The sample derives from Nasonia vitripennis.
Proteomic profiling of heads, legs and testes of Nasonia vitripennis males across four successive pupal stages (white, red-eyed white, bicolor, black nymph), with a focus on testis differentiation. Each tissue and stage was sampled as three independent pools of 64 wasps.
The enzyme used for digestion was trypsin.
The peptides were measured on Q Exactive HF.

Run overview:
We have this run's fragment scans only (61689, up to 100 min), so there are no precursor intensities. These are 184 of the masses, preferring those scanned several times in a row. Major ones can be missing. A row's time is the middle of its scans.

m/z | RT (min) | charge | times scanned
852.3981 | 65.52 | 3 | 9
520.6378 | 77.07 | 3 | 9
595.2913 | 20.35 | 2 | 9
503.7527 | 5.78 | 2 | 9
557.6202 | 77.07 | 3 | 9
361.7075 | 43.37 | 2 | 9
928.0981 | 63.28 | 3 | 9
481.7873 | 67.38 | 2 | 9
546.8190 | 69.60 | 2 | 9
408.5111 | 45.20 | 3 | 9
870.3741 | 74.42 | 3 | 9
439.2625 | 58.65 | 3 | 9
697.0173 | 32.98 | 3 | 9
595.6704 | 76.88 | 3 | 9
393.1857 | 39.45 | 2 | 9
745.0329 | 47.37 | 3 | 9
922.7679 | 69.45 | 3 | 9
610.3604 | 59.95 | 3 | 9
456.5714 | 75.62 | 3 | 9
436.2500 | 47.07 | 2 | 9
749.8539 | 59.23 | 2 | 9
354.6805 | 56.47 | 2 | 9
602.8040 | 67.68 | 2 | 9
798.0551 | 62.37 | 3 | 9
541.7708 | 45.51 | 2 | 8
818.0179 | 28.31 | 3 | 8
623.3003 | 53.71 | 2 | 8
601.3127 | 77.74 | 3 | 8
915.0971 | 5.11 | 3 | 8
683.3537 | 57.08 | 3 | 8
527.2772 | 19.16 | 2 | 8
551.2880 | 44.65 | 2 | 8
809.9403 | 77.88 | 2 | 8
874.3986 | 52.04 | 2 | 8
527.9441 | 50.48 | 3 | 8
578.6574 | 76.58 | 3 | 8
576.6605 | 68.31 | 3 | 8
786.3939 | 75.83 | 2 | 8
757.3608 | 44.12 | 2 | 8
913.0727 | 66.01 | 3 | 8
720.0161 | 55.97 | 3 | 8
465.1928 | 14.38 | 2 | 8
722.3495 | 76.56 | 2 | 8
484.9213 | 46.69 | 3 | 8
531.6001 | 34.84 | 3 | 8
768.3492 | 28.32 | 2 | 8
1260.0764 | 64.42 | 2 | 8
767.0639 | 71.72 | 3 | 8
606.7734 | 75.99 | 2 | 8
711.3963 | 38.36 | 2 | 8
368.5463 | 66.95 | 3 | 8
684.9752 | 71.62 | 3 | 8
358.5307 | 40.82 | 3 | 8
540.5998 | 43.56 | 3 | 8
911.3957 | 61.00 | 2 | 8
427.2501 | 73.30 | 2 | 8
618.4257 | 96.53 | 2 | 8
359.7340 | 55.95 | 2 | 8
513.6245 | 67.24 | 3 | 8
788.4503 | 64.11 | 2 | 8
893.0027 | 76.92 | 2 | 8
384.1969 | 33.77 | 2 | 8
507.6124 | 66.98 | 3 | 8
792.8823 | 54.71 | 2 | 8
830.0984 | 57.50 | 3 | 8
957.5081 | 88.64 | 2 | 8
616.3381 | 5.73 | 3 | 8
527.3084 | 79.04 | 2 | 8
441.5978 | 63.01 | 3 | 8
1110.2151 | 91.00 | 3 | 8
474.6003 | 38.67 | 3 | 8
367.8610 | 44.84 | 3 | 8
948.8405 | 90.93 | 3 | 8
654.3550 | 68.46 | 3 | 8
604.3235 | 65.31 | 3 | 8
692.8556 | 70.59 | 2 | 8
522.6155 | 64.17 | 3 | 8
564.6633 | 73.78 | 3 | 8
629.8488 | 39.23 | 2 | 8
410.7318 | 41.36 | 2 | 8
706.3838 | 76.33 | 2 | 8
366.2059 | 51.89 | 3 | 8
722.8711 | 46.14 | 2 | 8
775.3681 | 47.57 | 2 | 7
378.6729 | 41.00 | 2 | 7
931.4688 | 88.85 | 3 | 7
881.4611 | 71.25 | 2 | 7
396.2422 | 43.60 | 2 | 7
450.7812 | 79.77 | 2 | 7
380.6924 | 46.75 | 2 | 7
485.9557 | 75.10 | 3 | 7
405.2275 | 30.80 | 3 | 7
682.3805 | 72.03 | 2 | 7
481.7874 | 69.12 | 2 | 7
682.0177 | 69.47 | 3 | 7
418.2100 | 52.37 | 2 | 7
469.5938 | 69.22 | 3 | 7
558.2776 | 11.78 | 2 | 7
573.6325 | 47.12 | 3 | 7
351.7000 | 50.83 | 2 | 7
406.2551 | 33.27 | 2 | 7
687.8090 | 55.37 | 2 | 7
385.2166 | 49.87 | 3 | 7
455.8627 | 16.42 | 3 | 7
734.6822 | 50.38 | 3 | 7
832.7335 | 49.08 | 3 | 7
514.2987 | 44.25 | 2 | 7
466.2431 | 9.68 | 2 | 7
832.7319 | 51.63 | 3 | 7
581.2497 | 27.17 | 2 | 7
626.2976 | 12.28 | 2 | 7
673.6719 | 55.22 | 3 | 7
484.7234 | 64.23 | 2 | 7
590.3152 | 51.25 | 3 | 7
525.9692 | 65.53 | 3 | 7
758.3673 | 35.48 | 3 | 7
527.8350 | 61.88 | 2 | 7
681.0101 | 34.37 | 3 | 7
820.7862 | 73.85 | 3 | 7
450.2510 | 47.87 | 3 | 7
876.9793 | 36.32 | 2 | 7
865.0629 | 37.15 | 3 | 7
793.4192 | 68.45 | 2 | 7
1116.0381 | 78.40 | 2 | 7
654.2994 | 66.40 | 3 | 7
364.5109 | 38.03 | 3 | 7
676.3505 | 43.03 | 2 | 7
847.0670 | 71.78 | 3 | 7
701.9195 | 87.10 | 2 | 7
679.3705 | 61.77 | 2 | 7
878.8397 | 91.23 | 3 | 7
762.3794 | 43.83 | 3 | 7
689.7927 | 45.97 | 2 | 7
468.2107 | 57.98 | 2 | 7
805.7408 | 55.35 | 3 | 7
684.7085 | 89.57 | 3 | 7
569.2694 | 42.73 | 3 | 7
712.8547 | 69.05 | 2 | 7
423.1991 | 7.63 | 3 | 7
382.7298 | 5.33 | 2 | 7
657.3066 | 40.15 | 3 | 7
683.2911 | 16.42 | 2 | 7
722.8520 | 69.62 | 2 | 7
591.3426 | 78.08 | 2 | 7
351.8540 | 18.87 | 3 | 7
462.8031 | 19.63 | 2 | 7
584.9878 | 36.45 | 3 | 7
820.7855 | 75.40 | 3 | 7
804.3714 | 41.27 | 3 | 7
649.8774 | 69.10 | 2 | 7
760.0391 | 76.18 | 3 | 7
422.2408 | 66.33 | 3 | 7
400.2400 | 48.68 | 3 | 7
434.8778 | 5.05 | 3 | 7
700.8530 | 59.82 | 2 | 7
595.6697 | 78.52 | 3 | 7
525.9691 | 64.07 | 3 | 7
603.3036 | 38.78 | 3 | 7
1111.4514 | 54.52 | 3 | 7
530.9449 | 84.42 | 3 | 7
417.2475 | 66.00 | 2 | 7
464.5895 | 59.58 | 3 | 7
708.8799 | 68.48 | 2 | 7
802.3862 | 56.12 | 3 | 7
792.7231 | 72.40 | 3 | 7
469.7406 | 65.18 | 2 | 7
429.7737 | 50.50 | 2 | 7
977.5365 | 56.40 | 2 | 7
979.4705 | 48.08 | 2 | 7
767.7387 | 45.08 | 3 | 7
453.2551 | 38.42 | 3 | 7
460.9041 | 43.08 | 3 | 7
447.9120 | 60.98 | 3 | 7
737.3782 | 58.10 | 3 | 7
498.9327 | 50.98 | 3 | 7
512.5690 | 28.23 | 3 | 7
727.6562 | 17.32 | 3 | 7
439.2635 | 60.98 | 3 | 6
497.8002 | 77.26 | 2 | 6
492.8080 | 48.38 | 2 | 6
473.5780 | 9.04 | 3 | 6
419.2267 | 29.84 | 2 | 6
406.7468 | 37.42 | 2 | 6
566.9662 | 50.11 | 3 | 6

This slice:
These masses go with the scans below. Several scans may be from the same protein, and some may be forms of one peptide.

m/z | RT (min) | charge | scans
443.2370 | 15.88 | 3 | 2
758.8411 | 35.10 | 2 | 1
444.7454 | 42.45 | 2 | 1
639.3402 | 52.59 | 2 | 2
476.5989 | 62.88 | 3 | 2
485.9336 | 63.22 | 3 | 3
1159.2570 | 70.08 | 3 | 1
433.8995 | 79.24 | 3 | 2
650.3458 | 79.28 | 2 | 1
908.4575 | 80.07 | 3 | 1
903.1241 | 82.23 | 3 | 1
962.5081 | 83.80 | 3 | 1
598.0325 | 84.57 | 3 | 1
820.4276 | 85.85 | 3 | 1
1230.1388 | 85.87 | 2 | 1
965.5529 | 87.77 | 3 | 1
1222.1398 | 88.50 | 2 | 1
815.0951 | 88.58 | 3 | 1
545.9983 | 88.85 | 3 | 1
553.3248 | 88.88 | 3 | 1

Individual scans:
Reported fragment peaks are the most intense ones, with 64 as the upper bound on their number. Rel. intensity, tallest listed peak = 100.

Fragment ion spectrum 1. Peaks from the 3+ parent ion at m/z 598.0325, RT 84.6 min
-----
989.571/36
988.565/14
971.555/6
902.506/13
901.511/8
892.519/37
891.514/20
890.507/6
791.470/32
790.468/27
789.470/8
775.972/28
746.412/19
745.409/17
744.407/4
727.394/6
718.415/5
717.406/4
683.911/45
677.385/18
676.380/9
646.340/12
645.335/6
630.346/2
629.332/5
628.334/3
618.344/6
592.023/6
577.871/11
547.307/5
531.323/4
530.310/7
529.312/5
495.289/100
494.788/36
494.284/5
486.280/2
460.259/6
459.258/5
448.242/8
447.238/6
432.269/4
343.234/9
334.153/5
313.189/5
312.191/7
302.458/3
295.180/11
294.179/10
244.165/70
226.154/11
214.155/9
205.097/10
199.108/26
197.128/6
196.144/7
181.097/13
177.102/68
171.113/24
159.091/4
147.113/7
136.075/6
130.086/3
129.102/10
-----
Leading candidate: QIAIPDLSLVLQLGRR - probable, 90%
Peak assignments:
- 214.155: a2
- 295.180: b3-H2O
- 313.189: b3
- 577.871: y10^2
- 592.023: p-H2O^3
- 683.911: y12^2
- 775.972: y14^2

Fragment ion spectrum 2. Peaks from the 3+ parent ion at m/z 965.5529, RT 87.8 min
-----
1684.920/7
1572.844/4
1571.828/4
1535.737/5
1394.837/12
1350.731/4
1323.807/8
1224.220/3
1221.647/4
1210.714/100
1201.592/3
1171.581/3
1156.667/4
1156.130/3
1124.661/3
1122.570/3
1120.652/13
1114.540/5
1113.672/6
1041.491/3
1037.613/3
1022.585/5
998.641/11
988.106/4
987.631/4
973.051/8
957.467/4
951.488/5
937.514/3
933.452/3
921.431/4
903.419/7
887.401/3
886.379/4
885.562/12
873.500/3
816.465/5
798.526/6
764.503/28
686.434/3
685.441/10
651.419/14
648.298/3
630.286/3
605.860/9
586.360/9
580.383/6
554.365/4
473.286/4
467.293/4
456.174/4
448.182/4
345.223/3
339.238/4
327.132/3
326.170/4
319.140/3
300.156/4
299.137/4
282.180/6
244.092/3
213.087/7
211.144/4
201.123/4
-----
Leading candidate: FGNESLSSVPIKQIAIPDLSLVLQLGR - secure, 99%
Peak assignments:
- 201.123: internal SL
- 211.144: internal PI
- 213.087: internal PD
- 244.092: internal NE
- 282.180: internal AIP
- 319.140: b3
- 326.170: internal IPD
- 339.238: internal PIK
- 345.223: y3
- 448.182: b4
- 467.293: internal PIKQ
- 473.286: y4
- 580.383: internal PIKQI
- 586.360: y5
- 605.860: y11^2
- 630.286: b6-H2O
- 648.298: b6
- 651.419: internal PIKQIA
- 685.441: y6
- 798.526: y7
- 885.562: y8
- 903.419: b9-H2O
- 921.431: b9
- 998.641: y9
- 1113.672: y10
- 1114.540: b11-NH3
- 1210.714: y11
- 1224.220: y23^2
- 1323.807: y12
- 1394.837: y13
- 1571.828: b15
- 1572.844: b15 M+1
- 1684.920: b16

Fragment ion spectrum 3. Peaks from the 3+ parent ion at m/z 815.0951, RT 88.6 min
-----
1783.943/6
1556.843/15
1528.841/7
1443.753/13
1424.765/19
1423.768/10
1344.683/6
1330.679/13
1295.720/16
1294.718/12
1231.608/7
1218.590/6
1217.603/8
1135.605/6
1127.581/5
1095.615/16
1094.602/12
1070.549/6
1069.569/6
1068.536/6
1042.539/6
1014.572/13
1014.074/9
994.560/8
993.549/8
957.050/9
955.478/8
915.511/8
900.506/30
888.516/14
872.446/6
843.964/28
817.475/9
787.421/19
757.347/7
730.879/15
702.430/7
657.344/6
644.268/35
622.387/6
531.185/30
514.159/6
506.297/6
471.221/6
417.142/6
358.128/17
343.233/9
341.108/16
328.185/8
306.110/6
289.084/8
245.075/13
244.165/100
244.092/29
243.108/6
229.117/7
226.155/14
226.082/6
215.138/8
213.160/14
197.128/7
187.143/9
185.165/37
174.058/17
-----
Leading candidate: (+42.01)-MDQNLLLLFDRPNEPVYVPK - secure, 99%
Peak assignments:
- 174.058: b1
- 197.128: internal PV
- 226.155: y2-H2O
- 243.108: internal QN
- 244.092: internal DQ
- 244.165: y2
- 289.084: b2
- 343.233: y3
- 417.142: b3
- 471.221: internal DQNL
- 506.297: y4
- 514.159: b4-NH3
- 531.185: b4
- 644.268: b5
- 657.344: y11^2
- 730.879: y12^2
- 757.347: b6
- 787.421: y13^2
- 843.964: y14^2
- 900.506: y15^2
- 957.050: y16^2
- 1014.074: y17^2
- 1014.572: y17^2 M+1
- 1042.539: y9
- 1069.569: y18-NH3^2
- 1135.605: y19^2

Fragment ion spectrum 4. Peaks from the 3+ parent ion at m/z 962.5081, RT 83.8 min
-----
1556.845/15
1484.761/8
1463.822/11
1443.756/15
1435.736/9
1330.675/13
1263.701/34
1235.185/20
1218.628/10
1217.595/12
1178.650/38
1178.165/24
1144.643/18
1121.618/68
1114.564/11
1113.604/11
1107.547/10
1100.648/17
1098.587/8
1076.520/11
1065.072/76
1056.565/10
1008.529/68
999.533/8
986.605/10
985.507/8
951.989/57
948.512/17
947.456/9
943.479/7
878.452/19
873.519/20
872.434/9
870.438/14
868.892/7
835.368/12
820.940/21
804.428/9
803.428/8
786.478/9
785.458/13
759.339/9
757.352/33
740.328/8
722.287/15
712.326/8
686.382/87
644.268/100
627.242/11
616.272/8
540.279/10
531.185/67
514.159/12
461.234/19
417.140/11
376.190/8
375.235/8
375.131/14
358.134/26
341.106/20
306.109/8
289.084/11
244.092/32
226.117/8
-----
Compared with scan 3, this peptide measures about 442.24 Da heavier. The peaks in common include scan 3's b2, b3, b4, b5 and b6. Moved by the same mass, divided by the ion's charge: that scan's y3 to 785.458 (y7 here), y9 to 1484.761 (y13 here), y11^2 to 878.452 (y15^2 here), y12^2 to 951.989 (y16^2 here), y13^2 to 1008.529 (y17^2 here).
Leading candidate: (+42.01)-MDQNLLLLFDRPNEPVYVPKGEQK - probable, 90%
Peak assignments:
- 244.092: internal DQ
- 289.084: b2
- 358.134: internal DQN
- 417.140: b3
- 461.234: y4
- 514.159: b4-NH3
- 531.185: b4
- 540.279: internal PKGEQ
- 616.272: a5
- 627.242: b5-NH3
- 644.268: b5
- 686.382: y6
- 740.328: b6-NH3
- 757.352: b6
- 785.458: y7
- 820.940: y14^2
- 870.438: b7
- 878.452: y15^2
- 943.479: y16-NH3^2
- 948.512: y8
- 951.989: y16^2
- 999.533: y17-H2O^2
- 1008.529: y17^2
- 1056.565: y18-NH3^2
- 1065.072: y18^2
- 1121.618: y19^2
- 1144.643: y10
- 1178.165: y20^2
- 1235.185: y21^2
- 1484.761: y13

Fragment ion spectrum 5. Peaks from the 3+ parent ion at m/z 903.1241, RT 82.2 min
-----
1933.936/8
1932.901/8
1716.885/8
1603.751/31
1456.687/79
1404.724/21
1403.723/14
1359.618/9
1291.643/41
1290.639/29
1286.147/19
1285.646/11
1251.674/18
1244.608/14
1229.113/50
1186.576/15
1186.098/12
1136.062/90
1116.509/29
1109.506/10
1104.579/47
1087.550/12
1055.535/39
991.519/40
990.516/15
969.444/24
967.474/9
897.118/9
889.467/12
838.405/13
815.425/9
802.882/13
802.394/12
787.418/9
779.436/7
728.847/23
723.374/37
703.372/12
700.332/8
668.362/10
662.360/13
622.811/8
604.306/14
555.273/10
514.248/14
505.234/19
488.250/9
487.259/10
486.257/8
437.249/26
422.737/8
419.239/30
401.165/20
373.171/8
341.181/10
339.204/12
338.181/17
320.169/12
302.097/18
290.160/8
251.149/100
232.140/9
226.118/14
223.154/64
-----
Leading candidate: HLSVPQLSEIFPDKFMDSQVFSR - secure, 99%
Peak assignments:
- 223.154: a2
- 226.118: internal PQ
- 251.149: b2
- 320.169: b3-H2O
- 338.181: b3
- 339.204: internal PQL
- 341.181: internal PDK
- 419.239: b4-H2O
- 422.737: b8-H2O^2
- 437.249: b4
- 487.259: b9-H2O^2
- 488.250: internal FPDK
- 555.273: internal PQLSE
- 622.811: y10^2
- 662.360: b6
- 668.362: internal PQLSEI
- 723.374: y6
- 728.847: y12^2
- 787.418: b14-H2O^2
- 802.394: y13^2
- 838.405: y7
- 897.118: p-H2O^3
- 969.444: y8
- 991.519: b9
- 1116.509: y9
- 1136.062: y19^2
- 1229.113: y21^2
- 1244.608: y10
- 1251.674: b11
- 1285.646: y22^2
- 1286.147: y22^2 M+1
- 1359.618: y11
- 1456.687: y12
- 1603.751: y13
- 1932.901: y16

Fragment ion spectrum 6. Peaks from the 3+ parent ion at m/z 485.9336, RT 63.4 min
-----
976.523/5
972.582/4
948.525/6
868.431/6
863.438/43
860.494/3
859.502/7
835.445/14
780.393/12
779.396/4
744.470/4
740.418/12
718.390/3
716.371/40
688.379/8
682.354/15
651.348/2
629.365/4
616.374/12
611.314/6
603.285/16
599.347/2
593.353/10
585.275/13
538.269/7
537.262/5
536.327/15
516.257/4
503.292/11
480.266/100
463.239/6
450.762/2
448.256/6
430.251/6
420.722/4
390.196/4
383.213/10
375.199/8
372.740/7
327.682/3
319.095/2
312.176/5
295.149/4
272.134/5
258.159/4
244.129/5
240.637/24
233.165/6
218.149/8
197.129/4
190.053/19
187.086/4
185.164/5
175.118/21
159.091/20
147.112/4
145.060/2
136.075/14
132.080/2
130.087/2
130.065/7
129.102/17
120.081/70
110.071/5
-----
Leading candidate: RDPFSLFIPAHR - secure, 99%
Peak assignments:
- 110.071: imm. H
- 120.081: imm. F
- 175.118: y1
- 240.637: y4^2
- 272.134: b2
- 295.149: y2-NH3
- 312.176: y2
- 383.213: y3
- 463.239: y4-NH3
- 480.266: y4
- 516.257: b4
- 585.275: b5-H2O
- 593.353: y5
- 603.285: b5
- 688.379: a6
- 716.371: b6
- 740.418: y6
- 835.445: a7
- 863.438: b7
- 948.525: a8
- 976.523: b8

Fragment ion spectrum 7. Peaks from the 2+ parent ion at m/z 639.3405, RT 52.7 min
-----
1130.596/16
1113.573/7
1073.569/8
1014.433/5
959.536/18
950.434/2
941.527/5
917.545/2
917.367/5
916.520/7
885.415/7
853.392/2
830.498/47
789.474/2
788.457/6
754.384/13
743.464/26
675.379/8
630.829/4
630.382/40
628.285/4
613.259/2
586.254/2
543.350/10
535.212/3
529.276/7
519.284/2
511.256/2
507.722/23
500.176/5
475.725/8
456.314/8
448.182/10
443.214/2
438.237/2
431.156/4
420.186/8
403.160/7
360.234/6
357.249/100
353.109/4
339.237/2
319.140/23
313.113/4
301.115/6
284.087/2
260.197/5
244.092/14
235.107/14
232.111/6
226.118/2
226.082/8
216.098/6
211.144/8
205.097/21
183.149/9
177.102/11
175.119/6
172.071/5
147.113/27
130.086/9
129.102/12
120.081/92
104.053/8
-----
Leading candidate: FGNESLSSVPIK - secure, 99%
Peak assignments:
- 120.081: imm. F
- 129.102: y1-H2O
- 130.086: y1-NH3
- 147.113: y1
- 172.071: internal GN
- 177.102: a2
- 183.149: internal PI-CO
- 205.097: b2
- 211.144: internal PI
- 216.098: internal NE-CO
- 226.082: internal NE-H2O
- 244.092: internal NE
- 260.197: y2
- 301.115: internal GNE
- 319.140: b3
- 339.237: y3-H2O
- 357.249: y3
- 420.186: a4
- 431.156: b4-NH3
- 448.182: b4
- 456.314: y4
- 535.212: b5
- 543.350: y5
- 630.382: y6
- 630.829: p-NH3^2
- 743.464: y7
- 830.498: y8
- 941.527: y9-H2O
- 959.536: y9
- 1130.596: y11

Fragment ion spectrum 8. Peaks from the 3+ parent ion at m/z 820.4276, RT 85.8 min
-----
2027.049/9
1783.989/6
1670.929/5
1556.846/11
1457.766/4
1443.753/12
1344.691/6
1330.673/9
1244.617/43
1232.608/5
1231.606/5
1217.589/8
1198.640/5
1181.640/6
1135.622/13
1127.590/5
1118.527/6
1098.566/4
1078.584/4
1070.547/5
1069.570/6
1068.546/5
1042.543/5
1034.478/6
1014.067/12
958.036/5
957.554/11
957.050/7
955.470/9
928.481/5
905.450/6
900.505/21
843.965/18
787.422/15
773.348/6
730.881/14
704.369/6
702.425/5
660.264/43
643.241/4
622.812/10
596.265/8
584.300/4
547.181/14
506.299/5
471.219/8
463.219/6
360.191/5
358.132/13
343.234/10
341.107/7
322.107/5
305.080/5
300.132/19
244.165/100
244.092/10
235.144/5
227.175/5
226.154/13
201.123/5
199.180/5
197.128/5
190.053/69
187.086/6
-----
Relative to scan 3, the neutral mass is about 16.00 Da heavier. The peaks in common include scan 3's y9, y12^2, y13^2, y14^2, y15^2, y16^2, y17^2 and y19^2. Moved by the same mass: that scan's b1 to 190.053, b2 to 305.080, b4 to 547.181, b5 to 660.264, b6 to 773.348.
Leading candidate: (+42.01)-M(+15.99)DQNLLLLFDRPNEPVYVPK - secure, 99%
Peak assignments:
- 190.053: b1
- 197.128: internal PV
- 199.180: internal LL-CO
- 226.154: y2-H2O
- 227.175: internal LL
- 244.092: internal DQ
- 244.165: y2
- 305.080: b2
- 343.234: y3
- 358.132: internal DQN
- 360.191: internal PVY
- 471.219: internal DQNL
- 506.299: y4
- 547.181: b4
- 596.265: b5-CH4SO
- 643.241: b5-NH3
- 660.264: b5
- 702.425: y6
- 730.881: y12^2
- 773.348: b6
- 787.422: y13^2
- 843.965: y14^2
- 900.505: y15^2
- 928.481: y8-NH3
- 957.050: y16^2
- 957.554: y16^2 M+1
- 1014.067: y17^2
- 1042.543: y9
- 1135.622: y19^2
- 1181.640: y10-NH3

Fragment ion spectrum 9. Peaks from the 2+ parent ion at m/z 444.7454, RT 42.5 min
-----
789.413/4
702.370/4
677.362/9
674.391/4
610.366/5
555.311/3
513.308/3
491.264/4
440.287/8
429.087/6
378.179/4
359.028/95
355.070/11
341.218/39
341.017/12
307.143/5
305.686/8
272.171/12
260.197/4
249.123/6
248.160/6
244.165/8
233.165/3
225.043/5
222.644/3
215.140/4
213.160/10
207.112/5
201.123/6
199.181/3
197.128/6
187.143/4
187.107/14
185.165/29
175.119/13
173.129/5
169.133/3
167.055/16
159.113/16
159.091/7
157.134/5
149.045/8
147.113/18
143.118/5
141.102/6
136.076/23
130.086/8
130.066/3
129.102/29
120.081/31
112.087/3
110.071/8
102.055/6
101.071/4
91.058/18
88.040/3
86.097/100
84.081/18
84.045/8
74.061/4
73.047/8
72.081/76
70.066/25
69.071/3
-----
Leading candidate: VSFDVPPK - secure, 99%
Peak assignments:
- 70.066: imm. P
- 72.081: imm. V
- 84.081: imm. K-NH3
- 88.040: imm. D
- 120.081: imm. F
- 129.102: y1-H2O
- 130.086: y1-NH3
- 147.113: y1
- 159.113: a2
- 187.107: b2
- 244.165: y2
- 341.218: y3
- 440.287: y4
- 555.311: y5
- 789.413: y7

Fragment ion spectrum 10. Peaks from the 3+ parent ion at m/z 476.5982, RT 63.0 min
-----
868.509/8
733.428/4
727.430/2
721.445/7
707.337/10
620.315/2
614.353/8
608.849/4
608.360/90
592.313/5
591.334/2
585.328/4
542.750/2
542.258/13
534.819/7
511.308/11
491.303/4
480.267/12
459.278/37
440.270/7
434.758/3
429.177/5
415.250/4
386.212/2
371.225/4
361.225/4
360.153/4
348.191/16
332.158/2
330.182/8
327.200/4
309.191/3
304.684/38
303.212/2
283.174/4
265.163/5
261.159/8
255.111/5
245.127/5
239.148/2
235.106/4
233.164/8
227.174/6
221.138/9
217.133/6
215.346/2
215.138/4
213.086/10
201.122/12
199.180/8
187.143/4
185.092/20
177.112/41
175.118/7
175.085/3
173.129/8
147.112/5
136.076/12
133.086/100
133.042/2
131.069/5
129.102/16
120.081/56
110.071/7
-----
Leading candidate: DPFSLFIPAHRK - secure, 99%
Peak assignments:
- 110.071: imm. H
- 120.081: imm. F
- 129.102: y1-H2O
- 147.112: y1
- 173.129: internal SL-CO
- 185.092: a2
- 201.122: internal SL
- 213.086: b2
- 217.133: internal PF-CO
- 233.164: internal LF-CO
- 235.106: internal FS
- 245.127: internal PF
- 261.159: internal LF
- 303.212: y2
- 304.684: y5^2
- 330.182: internal FSL-H2O
- 332.158: a3
- 348.191: internal FSL
- 360.153: b3
- 361.225: y6^2
- 429.177: b4-H2O
- 434.758: y7^2
- 440.270: y3
- 491.303: y8^2
- 511.308: y4
- 534.819: y9^2
- 542.258: b5-H2O
- 591.334: y5-NH3
- 592.313: internal PFSLF
- 608.360: y5
- 707.337: b6
- 721.445: y6
- 868.509: y7

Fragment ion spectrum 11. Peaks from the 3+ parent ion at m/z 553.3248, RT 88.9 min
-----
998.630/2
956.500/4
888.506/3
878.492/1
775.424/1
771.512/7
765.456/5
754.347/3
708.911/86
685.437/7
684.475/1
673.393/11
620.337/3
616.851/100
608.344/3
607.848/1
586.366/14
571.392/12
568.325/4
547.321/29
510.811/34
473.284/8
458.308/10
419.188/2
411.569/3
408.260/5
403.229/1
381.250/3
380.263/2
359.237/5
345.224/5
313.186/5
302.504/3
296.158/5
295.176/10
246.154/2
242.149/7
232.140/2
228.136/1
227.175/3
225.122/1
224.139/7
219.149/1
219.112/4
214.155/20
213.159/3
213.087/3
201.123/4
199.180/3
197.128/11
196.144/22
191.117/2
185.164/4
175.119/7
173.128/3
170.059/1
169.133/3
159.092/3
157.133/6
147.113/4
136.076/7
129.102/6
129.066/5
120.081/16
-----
Compared with scan 1, this peptide measures about 134.12 Da lighter. Shared peaks include that scan's b3. Shifted by that mass, divided by the ion's charge: scan 1's y12^2 to 616.851 (y11^2 here), y14^2 to 708.911 (y13^2 here).
Leading candidate: QIAIPDLSLVLQLGR with a sodium ion in place of a proton (+21.982 Da) (unlocalised) - probable, 90%
Peak assignments:
- 173.128: internal LS-CO
- 175.119: y1
- 185.164: internal LV-CO
- 201.123: internal LS
- 213.159: internal LV
- 214.155: a2
- 224.139: b2-H2O
- 225.122: b2-NH3
- 232.140: y2
- 242.149: b2
- 295.176: b3-H2O
- 296.158: b3-NH3
- 313.186: b3
- 345.224: y3
- 408.260: b4-H2O
- 419.188: internal AIPD(+21.98)
- 473.284: y4
- 547.321: p-H2O^3
- 568.325: y10^2
- 586.366: y5
- 607.848: y11-H2O^2
- 608.344: y11-NH3^2
- 616.851: y11^2
- 673.393: y12^2
- 685.437: y6
- 708.911: y13^2
- 765.456: y14^2
- 956.500: b9-NH3
- 998.630: y9

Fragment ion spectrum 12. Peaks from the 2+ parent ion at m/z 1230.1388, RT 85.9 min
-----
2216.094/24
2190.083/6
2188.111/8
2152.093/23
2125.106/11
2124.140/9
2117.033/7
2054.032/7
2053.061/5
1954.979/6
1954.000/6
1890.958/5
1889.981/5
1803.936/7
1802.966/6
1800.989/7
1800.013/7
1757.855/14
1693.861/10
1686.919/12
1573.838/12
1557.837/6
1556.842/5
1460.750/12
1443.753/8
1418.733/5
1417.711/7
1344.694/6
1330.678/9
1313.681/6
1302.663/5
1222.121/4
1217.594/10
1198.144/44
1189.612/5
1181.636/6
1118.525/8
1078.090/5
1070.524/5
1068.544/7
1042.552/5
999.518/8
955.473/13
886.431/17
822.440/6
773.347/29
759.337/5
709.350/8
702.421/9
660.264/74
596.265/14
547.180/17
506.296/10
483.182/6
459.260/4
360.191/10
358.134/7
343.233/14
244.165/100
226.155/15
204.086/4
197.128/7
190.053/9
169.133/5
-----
Same neutral mass as scan 8, in a different charge state and at about the same time. Recurring here: scan 8's b4, b5, b6, y2, y3, y4, y6 and y9.
Leading candidate: (+42.01)-M(+15.99)DQNLLLLFDRPNEPVYVPK - secure, 99%
Peak assignments:
- 169.133: internal PV-CO
- 190.053: b1
- 197.128: internal PV
- 226.155: y2-H2O
- 244.165: y2
- 343.233: y3
- 358.134: internal DQN
- 360.191: internal PVY
- 459.260: internal PVYV
- 483.182: b4-CH4SO
- 506.296: y4
- 547.180: b4
- 596.265: b5-CH4SO
- 660.264: b5
- 702.421: y6
- 709.350: b6-CH4SO
- 773.347: b6
- 886.431: b7
- 999.518: b8
- 1042.552: y9
- 1078.090: y18^2
- 1181.636: y10-NH3
- 1313.681: y11
- 1417.711: b11
- 1460.750: y12
- 1573.838: y13
- 1686.919: y14
- 1693.861: b14-CH4SO
- 1757.855: b14
- 1800.013: y15
- 1889.981: b16-CH4SO
- 2117.033: b17
- 2152.093: b18-CH4SO
- 2188.111: a18
- 2216.094: b18

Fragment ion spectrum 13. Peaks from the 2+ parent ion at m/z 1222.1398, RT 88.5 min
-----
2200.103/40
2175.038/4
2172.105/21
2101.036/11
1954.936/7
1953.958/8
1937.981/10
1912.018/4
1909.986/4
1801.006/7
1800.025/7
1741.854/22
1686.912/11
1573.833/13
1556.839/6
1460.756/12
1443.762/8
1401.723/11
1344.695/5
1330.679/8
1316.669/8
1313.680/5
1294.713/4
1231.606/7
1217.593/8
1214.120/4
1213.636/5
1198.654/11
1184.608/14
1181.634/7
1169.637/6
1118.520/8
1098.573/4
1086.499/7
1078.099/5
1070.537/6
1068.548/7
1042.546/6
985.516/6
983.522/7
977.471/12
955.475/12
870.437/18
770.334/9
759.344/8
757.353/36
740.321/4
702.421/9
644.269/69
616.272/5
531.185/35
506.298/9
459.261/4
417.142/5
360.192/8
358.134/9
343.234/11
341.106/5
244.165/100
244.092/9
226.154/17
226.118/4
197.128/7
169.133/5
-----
Same neutral mass as scan 3, in a different charge state and at about the same time. Shared peaks include scan 3's b3, b4, b5, b6, y2, y3, y4 and y9.
Leading candidate: (+42.01)-MDQNLLLLFDRPNEPVYVPK - secure, 99%
Peak assignments:
- 169.133: internal PV-CO
- 197.128: internal PV
- 226.154: y2-H2O
- 244.092: internal DQ
- 244.165: y2
- 343.234: y3
- 358.134: internal DQN
- 360.192: internal PVY
- 417.142: b3
- 459.261: internal PVYV
- 506.298: y4
- 531.185: b4
- 616.272: a5
- 644.269: b5
- 702.421: y6
- 740.321: b6-NH3
- 757.353: b6
- 870.437: b7
- 983.522: b8
- 1042.546: y9
- 1078.099: y18^2
- 1181.634: y10-NH3
- 1198.654: y10
- 1313.680: y11
- 1401.723: b11
- 1460.756: y12
- 1573.833: y13
- 1686.912: y14
- 1741.854: b14
- 1909.986: a16
- 1937.981: b16
- 2101.036: b17
- 2172.105: a18
- 2200.103: b18

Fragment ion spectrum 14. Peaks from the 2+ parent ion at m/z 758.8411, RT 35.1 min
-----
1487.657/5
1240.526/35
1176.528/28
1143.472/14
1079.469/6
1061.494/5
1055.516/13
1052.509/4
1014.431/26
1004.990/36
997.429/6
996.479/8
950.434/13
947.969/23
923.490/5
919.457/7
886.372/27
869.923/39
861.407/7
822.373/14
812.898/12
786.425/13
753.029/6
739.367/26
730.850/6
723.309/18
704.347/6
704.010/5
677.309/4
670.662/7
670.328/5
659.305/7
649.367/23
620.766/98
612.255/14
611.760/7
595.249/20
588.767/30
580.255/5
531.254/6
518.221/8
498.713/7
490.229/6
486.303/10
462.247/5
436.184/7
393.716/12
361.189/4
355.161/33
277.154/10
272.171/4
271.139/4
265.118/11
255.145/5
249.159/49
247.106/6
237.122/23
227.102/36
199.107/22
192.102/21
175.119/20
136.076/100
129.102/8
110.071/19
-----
Leading candidate: YLPEQYQSM(+15.99)ADR - secure, 99%
Peak assignments:
- 136.076: imm. Y
- 175.119: y1
- 199.107: internal PE-CO
- 227.102: internal PE
- 249.159: a2
- 277.154: b2
- 355.161: internal PEQ
- 498.713: y8-H2O^2
- 518.221: internal PEQY
- 531.254: y5-CH4SO
- 588.767: y10-CH4SO^2
- 595.249: y5
- 611.760: y10-H2O^2
- 612.255: y10-NH3^2
- 620.766: y10^2
- 677.309: y11^2
- 723.309: y6
- 822.373: y7-CH4SO
- 886.372: y7
- 1014.431: y8
- 1079.469: y9-CH4SO
- 1143.472: y9
- 1176.528: y10-CH4SO
- 1240.526: y10
Another precursor seems to contribute: YTNGVNFPGRDEHHYITPR (3+), giving b2 265.118, y2 272.171, b4 436.184, y4 486.303, y5 649.367, y6 786.425, y7 923.490, b9 950.434, b13 1487.657

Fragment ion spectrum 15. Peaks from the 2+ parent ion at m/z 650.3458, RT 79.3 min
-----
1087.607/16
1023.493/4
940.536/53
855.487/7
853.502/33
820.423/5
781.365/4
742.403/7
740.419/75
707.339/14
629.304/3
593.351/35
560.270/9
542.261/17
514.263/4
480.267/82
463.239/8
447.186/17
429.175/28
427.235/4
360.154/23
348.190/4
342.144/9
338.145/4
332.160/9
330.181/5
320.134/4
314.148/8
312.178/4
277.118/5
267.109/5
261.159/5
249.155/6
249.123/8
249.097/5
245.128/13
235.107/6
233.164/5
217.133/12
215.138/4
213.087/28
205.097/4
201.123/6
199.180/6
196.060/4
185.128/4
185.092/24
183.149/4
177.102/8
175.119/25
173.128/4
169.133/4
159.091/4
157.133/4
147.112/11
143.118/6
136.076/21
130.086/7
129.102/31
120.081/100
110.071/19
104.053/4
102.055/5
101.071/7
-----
Against scan 10, this peptide measures about 128.10 Da lighter. The peaks in common include that scan's b2, b3 and b6. Shifted by that mass: that scan's y2 to 175.119 (y1 here), y3 to 312.178 (y2 here), y5 to 480.267 (y4 here), y6 to 593.351 (y5 here), y7 to 740.419 (y6 here).
Leading candidate: DPFSLFIPAHR - secure, 99%
Peak assignments:
- 110.071: imm. H
- 120.081: imm. F
- 173.128: internal SL-CO
- 175.119: y1
- 185.092: a2
- 201.123: internal SL
- 213.087: b2
- 217.133: internal PF-CO
- 233.164: internal LF-CO
- 235.107: internal FS
- 245.128: internal PF
- 261.159: internal LF
- 312.178: y2
- 330.181: internal FSL-H2O
- 332.160: a3
- 342.144: b3-H2O
- 348.190: internal FSL
- 360.154: b3
- 429.175: b4-H2O
- 447.186: b4
- 463.239: y4-NH3
- 480.267: y4
- 542.261: b5-H2O
- 560.270: b5
- 593.351: y5
- 707.339: b6
- 740.419: y6
- 820.423: b7
- 853.502: y7
- 940.536: y8
- 1087.607: y9

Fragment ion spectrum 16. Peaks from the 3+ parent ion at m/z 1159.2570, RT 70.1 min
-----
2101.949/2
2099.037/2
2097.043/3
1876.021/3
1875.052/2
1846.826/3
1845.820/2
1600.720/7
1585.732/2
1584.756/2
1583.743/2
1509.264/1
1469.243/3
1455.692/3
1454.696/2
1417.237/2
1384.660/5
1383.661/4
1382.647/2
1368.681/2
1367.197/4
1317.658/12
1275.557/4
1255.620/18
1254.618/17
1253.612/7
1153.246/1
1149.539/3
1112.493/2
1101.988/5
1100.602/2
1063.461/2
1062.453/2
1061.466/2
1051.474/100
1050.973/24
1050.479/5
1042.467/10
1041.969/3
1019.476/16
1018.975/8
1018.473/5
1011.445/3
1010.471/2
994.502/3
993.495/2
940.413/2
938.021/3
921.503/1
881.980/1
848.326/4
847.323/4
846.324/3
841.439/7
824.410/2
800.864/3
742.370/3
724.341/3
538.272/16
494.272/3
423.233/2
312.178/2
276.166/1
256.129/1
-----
Leading candidate: AKEEANVVPAGSRLPIEIPLDYTATDADPEHR at M+1 - probable, 90%
Peak assignments:
- 256.129: b5-H2O^2
- 312.178: y2
- 538.272: y4
- 724.341: y6
- 742.370: b7
- 800.864: y14^2
- 824.410: b8-NH3
- 841.439: b8
- 938.021: b18^2
- 940.413: y8
- 1011.445: y9
- 1018.473: y18-NH3^2
- 1018.975: y18-NH3^2 M+1
- 1019.476: y18-NH3^2 M+2
- 1100.602: b21^2
- 1112.493: y10
- 1153.246: p-NH3^3
- 1275.557: y11
- 1317.658: y24^2
- 1367.197: y25^2
- 1469.243: b28^2
- 1509.264: y28^2
- 1600.720: y14

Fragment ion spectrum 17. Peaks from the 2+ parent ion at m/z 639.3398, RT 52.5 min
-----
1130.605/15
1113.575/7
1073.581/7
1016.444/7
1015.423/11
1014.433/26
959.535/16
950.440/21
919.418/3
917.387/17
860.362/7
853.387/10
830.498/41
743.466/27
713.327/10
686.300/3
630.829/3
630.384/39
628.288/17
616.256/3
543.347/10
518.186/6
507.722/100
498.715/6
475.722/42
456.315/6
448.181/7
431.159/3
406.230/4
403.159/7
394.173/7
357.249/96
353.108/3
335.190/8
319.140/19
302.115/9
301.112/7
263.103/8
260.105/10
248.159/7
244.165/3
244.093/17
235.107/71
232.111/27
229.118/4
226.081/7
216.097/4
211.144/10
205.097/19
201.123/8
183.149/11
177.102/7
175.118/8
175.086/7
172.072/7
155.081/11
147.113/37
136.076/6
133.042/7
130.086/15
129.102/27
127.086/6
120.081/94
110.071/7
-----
Same precursor as scan 7 and at about the same time. The peaks in common include scan 7's y3, y4, y5, y6, y7, y8, y9 and y11.
Leading candidate: FGNESLSSVPIK - secure, 99%
Peak assignments:
- 120.081: imm. F
- 129.102: y1-H2O
- 130.086: y1-NH3
- 147.113: y1
- 172.072: internal GN
- 177.102: a2
- 183.149: internal PI-CO
- 201.123: internal SL
- 205.097: b2
- 211.144: internal PI
- 216.097: internal NE-CO
- 226.081: internal NE-H2O
- 244.093: internal NE
- 301.112: internal GNE
- 302.115: b3-NH3
- 319.140: b3
- 357.249: y3
- 431.159: b4-NH3
- 448.181: b4
- 456.315: y4
- 518.186: b5-NH3
- 543.347: y5
- 630.384: y6
- 630.829: p-NH3^2
- 743.466: y7
- 830.498: y8
- 959.535: y9
- 1073.581: y10
- 1130.605: y11
Another precursor seems to contribute: DFPGM(+15.99)C(+57.02)FASTK (2+), giving y2 248.159, b2 263.103, y3 335.190, y4 406.230, y6 713.327, y7 860.362, y8 917.387, y9 1014.433

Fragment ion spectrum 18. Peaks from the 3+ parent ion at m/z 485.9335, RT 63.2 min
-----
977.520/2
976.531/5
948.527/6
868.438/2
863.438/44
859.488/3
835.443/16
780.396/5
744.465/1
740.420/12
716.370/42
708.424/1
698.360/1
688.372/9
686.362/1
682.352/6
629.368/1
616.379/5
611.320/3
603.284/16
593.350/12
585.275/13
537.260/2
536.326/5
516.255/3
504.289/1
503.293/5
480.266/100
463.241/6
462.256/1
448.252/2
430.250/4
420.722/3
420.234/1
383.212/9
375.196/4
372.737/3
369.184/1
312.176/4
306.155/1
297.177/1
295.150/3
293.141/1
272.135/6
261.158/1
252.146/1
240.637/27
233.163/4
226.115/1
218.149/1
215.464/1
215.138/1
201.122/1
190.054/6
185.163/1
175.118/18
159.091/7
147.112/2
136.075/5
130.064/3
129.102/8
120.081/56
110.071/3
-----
Same precursor as scan 6 and at about the same time. Shared peaks include scan 6's b8, y1, y2, y3, y4, y4^2, y5 and y6.
Leading candidate: RDPFSLFIPAHR - secure, 99%
Peak assignments:
- 110.071: imm. H
- 120.081: imm. F
- 175.118: y1
- 201.122: internal SL
- 233.163: internal LF-CO
- 240.637: y4^2
- 261.158: internal LF
- 272.135: b2
- 293.141: b5-H2O^2
- 295.150: y2-NH3
- 297.177: y5^2
- 306.155: internal PAH
- 312.176: y2
- 369.184: b3
- 383.212: y3
- 462.256: y8-NH3^2
- 463.241: y4-NH3
- 480.266: y4
- 516.255: b4
- 585.275: b5-H2O
- 593.350: y5
- 603.284: b5
- 688.372: a6
- 698.360: b6-H2O
- 716.370: b6
- 740.420: y6
- 835.443: a7
- 863.438: b7
- 948.527: a8
- 976.531: b8

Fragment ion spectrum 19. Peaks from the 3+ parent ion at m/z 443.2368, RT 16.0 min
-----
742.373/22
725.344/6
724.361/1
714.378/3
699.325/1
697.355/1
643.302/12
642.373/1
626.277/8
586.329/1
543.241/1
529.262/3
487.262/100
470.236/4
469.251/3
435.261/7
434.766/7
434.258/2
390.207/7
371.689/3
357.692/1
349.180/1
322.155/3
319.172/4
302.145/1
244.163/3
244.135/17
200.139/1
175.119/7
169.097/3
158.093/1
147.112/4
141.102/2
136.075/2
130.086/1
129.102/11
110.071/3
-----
Leading candidate: AKEEANVVPAGSR - secure, 98%
Peak assignments:
- 141.102: internal PA-CO
- 158.093: y1-NH3
- 169.097: internal PA
- 175.119: y1
- 200.139: b2
- 244.135: y5^2
- 302.145: y3-NH3
- 319.172: y3
- 322.155: b6^2
- 371.689: b7^2
- 390.207: y4
- 469.251: y5-H2O
- 470.236: y5-NH3
- 487.262: y5
- 529.262: b5
- 586.329: y6
- 626.277: b6-NH3
- 643.302: b6
- 714.378: a7
- 724.361: b7-H2O
- 725.344: b7-NH3
- 742.373: b7

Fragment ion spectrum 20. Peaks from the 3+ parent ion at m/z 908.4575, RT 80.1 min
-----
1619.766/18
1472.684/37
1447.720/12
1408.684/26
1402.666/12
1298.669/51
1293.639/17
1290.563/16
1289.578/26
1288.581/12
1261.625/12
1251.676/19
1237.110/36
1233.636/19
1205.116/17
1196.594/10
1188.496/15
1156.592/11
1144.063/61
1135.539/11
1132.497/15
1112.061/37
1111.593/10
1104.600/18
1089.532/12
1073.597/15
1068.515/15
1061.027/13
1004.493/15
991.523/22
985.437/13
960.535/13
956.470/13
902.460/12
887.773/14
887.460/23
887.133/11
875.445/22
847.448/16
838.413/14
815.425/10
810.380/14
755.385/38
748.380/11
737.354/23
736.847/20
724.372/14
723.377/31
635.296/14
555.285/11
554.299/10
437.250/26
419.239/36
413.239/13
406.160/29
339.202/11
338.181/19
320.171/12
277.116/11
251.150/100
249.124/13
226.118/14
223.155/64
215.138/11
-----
Against scan 5, the neutral mass is about 16.00 Da heavier. The peaks in common include scan 5's b2, b3, b4, b9, b11, y6 and y7. Moved by the same mass, divided by the ion's charge: scan 5's y8 to 985.437, y9 to 1132.497, y12 to 1472.684, y12^2 to 736.847, y13 to 1619.766.
Leading candidate: HLSVPQLSEIFPDKFM(+15.99)DSQVFSR - secure, 99%
Peak assignments:
- 223.155: a2
- 226.118: internal PQ
- 251.150: b2
- 320.171: b3-H2O
- 338.181: b3
- 339.202: internal PQL
- 419.239: b4-H2O
- 437.250: b4
- 723.377: y6
- 736.847: y12^2
- 737.354: y12^2 M+1
- 810.380: y13^2
- 838.413: y7
- 902.460: p-H2O^3
- 985.437: y8
- 991.523: b9
- 1068.515: y9-CH4SO
- 1104.600: b10
- 1112.061: y19-CH4SO^2
- 1132.497: y9
- 1135.539: y19-NH3^2
- 1144.063: y19^2
- 1205.116: y21-CH4SO^2
- 1237.110: y21^2
- 1251.676: b11
- 1293.639: y22^2
- 1408.684: y12-CH4SO
- 1472.684: y12
- 1619.766: y13

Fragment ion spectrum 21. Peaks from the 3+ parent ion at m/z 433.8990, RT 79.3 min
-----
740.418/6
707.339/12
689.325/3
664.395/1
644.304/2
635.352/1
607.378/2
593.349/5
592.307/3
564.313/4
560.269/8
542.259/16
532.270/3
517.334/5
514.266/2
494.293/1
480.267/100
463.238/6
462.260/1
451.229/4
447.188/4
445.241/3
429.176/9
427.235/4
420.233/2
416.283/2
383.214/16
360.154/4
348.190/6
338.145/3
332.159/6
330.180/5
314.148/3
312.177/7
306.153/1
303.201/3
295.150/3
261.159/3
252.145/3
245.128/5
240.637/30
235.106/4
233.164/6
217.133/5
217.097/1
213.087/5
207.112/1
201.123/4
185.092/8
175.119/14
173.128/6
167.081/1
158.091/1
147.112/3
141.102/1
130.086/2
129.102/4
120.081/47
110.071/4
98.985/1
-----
Same neutral mass as scan 15, at another charge and at about the same time. The peaks in common include that scan's b4, b5, b6, y1, y2, y4, y5 and y6.
Leading candidate: DPFSLFIPAHR - secure, 99%
Peak assignments:
- 110.071: imm. H
- 120.081: imm. F
- 158.091: y1-NH3
- 173.128: internal SL-CO
- 175.119: y1
- 185.092: a2
- 201.123: internal SL
- 207.112: internal FS-CO
- 213.087: b2
- 217.097: internal FS-H2O
- 217.133: internal PF-CO
- 233.164: internal LF-CO
- 235.106: internal FS
- 240.637: y4^2
- 245.128: internal PF
- 261.159: internal LF
- 295.150: y2-NH3
- 306.153: internal PAH
- 312.177: y2
- 330.180: internal FSL-H2O
- 332.159: a3
- 348.190: internal FSL
- 360.154: b3
- 383.214: y3
- 429.176: b4-H2O
- 445.241: internal PFSL
- 447.188: b4
- 462.260: y8-NH3^2
- 463.238: y4-NH3
- 480.267: y4
- 542.259: b5-H2O
- 560.269: b5
- 592.307: internal PFSLF
- 593.349: y5
- 689.325: b6-H2O
- 707.339: b6
- 740.418: y6

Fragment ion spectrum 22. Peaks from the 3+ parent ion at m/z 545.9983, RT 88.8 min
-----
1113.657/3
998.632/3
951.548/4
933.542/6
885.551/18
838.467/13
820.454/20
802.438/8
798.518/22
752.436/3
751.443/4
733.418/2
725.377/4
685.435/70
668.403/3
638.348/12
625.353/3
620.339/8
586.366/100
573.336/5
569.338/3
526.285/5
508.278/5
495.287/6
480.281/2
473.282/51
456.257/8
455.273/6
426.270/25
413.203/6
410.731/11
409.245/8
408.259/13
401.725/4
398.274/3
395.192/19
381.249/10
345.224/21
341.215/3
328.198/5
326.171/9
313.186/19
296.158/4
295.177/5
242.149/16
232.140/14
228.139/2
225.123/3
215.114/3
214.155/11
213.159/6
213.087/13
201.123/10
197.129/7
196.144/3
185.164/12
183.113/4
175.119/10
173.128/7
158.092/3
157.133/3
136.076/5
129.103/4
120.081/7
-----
Against scan 11, the neutral mass is about 21.98 Da lighter. Shared peaks include that scan's b3, y1, y2, y3, y4, y5, y6 and y9.
Leading candidate: QIAIPDLSLVLQLGR - secure, 99%
Peak assignments:
- 158.092: y1-NH3
- 173.128: internal LS-CO
- 175.119: y1
- 183.113: internal LS-H2O
- 185.164: internal LV-CO
- 201.123: internal LS
- 213.087: internal PD
- 213.159: internal LV
- 214.155: a2
- 215.114: y2-NH3
- 225.123: b2-NH3
- 232.140: y2
- 242.149: b2
- 295.177: b3-H2O
- 296.158: b3-NH3
- 313.186: b3
- 326.171: internal IPD
- 328.198: y3-NH3
- 341.215: internal VLQ
- 345.224: y3
- 398.274: a4
- 408.259: b4-H2O
- 409.245: b4-NH3
- 413.203: internal PDLS
- 426.270: b4
- 455.273: y4-H2O
- 456.257: y4-NH3
- 473.282: y4
- 526.285: internal PDLSL
- 569.338: y5-NH3
- 586.366: y5
- 620.339: b6-H2O
- 625.353: internal PDLSLV
- 638.348: b6
- 668.403: y6-NH3
- 685.435: y6
- 733.418: b7-H2O
- 798.518: y7
- 820.454: b8-H2O
- 838.467: b8
- 885.551: y8
- 933.542: b9-H2O
- 951.548: b9
- 998.632: y9
- 1113.657: y10

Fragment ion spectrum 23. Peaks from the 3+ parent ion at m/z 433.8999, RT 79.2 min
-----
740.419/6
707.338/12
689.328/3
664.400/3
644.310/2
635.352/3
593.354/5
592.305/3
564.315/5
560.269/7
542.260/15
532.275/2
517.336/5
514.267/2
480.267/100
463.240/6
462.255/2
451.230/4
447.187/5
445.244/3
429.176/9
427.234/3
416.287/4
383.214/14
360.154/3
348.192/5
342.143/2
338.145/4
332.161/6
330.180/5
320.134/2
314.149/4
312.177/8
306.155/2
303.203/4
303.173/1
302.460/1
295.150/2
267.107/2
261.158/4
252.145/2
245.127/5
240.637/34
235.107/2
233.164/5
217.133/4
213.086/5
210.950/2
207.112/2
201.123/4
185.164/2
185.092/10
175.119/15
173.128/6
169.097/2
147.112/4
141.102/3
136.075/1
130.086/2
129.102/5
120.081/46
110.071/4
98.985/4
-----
The same neutral mass as scan 15, in a different charge state and at about the same time. The peaks in common include scan 15's b4, b5, b6, y1, y2, y4, y5 and y6.
Leading candidate: DPFSLFIPAHR - secure, 99%
Peak assignments:
- 110.071: imm. H
- 120.081: imm. F
- 141.102: internal PA-CO
- 169.097: internal PA
- 173.128: internal SL-CO
- 175.119: y1
- 185.092: a2
- 201.123: internal SL
- 207.112: internal FS-CO
- 213.086: b2
- 217.133: internal PF-CO
- 233.164: internal LF-CO
- 235.107: internal FS
- 240.637: y4^2
- 245.127: internal PF
- 261.158: internal LF
- 295.150: y2-NH3
- 306.155: internal PAH
- 312.177: y2
- 330.180: internal FSL-H2O
- 332.161: a3
- 342.143: b3-H2O
- 348.192: internal FSL
- 360.154: b3
- 383.214: y3
- 429.176: b4-H2O
- 445.244: internal PFSL
- 447.187: b4
- 462.255: y8-NH3^2
- 463.240: y4-NH3
- 480.267: y4
- 532.275: a5
- 542.260: b5-H2O
- 560.269: b5
- 593.354: y5
- 689.328: b6-H2O
- 707.338: b6
- 740.419: y6
Another precursor seems to contribute: EHALLAFTLGVK (3+), giving y1 147.112, b2 267.107, y3 303.203, b3 338.145, y4 416.287, b4 451.230, y5 517.336, b5 564.315, b6 635.352, y6 664.400

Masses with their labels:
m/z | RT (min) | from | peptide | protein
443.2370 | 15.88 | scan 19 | AKEEANVVPAGSR | Tyrosinase copper-binding domain-containing protein (A0A7M6UVN2)
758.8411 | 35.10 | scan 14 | YLPEQYQSM(+15.99)ADR | Tyrosinase copper-binding domain-containing protein (A0A7M6UVN2)
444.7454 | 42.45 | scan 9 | VSFDVPPK | Tyrosinase copper-binding domain-containing protein (A0A7M6UVN2)
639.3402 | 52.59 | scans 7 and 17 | FGNESLSSVPIK | Tyrosinase copper-binding domain-containing protein (A0A7M6UVN2)
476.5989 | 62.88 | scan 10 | DPFSLFIPAHRK | Tyrosinase copper-binding domain-containing protein (A0A7M6UVN2)
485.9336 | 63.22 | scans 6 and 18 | RDPFSLFIPAHR | Tyrosinase copper-binding domain-containing protein (A0A7M6UVN2)
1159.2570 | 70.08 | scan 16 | AKEEANVVPAGSRLPIEIPLDYTATDADPEHR at M+1 | Tyrosinase copper-binding domain-containing protein (A0A7M6UVN2)
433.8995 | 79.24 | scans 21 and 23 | DPFSLFIPAHR | Tyrosinase copper-binding domain-containing protein (A0A7M6UVN2)
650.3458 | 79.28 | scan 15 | DPFSLFIPAHR | Tyrosinase copper-binding domain-containing protein (A0A7M6UVN2)
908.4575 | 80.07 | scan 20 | HLSVPQLSEIFPDKFM(+15.99)DSQVFSR | Tyrosinase copper-binding domain-containing protein (A0A7M6UVN2)
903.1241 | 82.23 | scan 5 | HLSVPQLSEIFPDKFMDSQVFSR | Tyrosinase copper-binding domain-containing protein (A0A7M6UVN2)
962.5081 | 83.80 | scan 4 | (+42.01)-MDQNLLLLFDRPNEPVYVPKGEQK | Tyrosinase copper-binding domain-containing protein (A0A7M6UVN2)
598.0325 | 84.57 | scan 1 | QIAIPDLSLVLQLGRR | Tyrosinase copper-binding domain-containing protein (A0A7M6UVN2)
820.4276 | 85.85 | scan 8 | (+42.01)-M(+15.99)DQNLLLLFDRPNEPVYVPK | Tyrosinase copper-binding domain-containing protein (A0A7M6UVN2)
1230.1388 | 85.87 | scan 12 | (+42.01)-M(+15.99)DQNLLLLFDRPNEPVYVPK | Tyrosinase copper-binding domain-containing protein (A0A7M6UVN2)
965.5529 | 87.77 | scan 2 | FGNESLSSVPIKQIAIPDLSLVLQLGR | Tyrosinase copper-binding domain-containing protein (A0A7M6UVN2)
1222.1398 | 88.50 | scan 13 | (+42.01)-MDQNLLLLFDRPNEPVYVPK | Tyrosinase copper-binding domain-containing protein (A0A7M6UVN2)
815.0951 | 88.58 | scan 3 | (+42.01)-MDQNLLLLFDRPNEPVYVPK | Tyrosinase copper-binding domain-containing protein (A0A7M6UVN2)
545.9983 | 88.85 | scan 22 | QIAIPDLSLVLQLGR | Tyrosinase copper-binding domain-containing protein (A0A7M6UVN2)
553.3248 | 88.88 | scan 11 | QIAIPDLSLVLQLGR + a sodium ion in place of a proton (+21.982 Da) (site open) | Tyrosinase copper-binding domain-containing protein (A0A7M6UVN2)

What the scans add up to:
- Scans 1, 2, 3, 4, 5, 6, 7, 8, 9, 10, 11, 12, 13, 14, 15, 16, 17, 18, 19, 20, 21, 22 and 23: 14 peptides of Tyrosinase copper-binding domain-containing protein (100116823, A0A7M6UVN2). These scans cover residues 1-44, 49-88 and 138-192 of its 691 residues.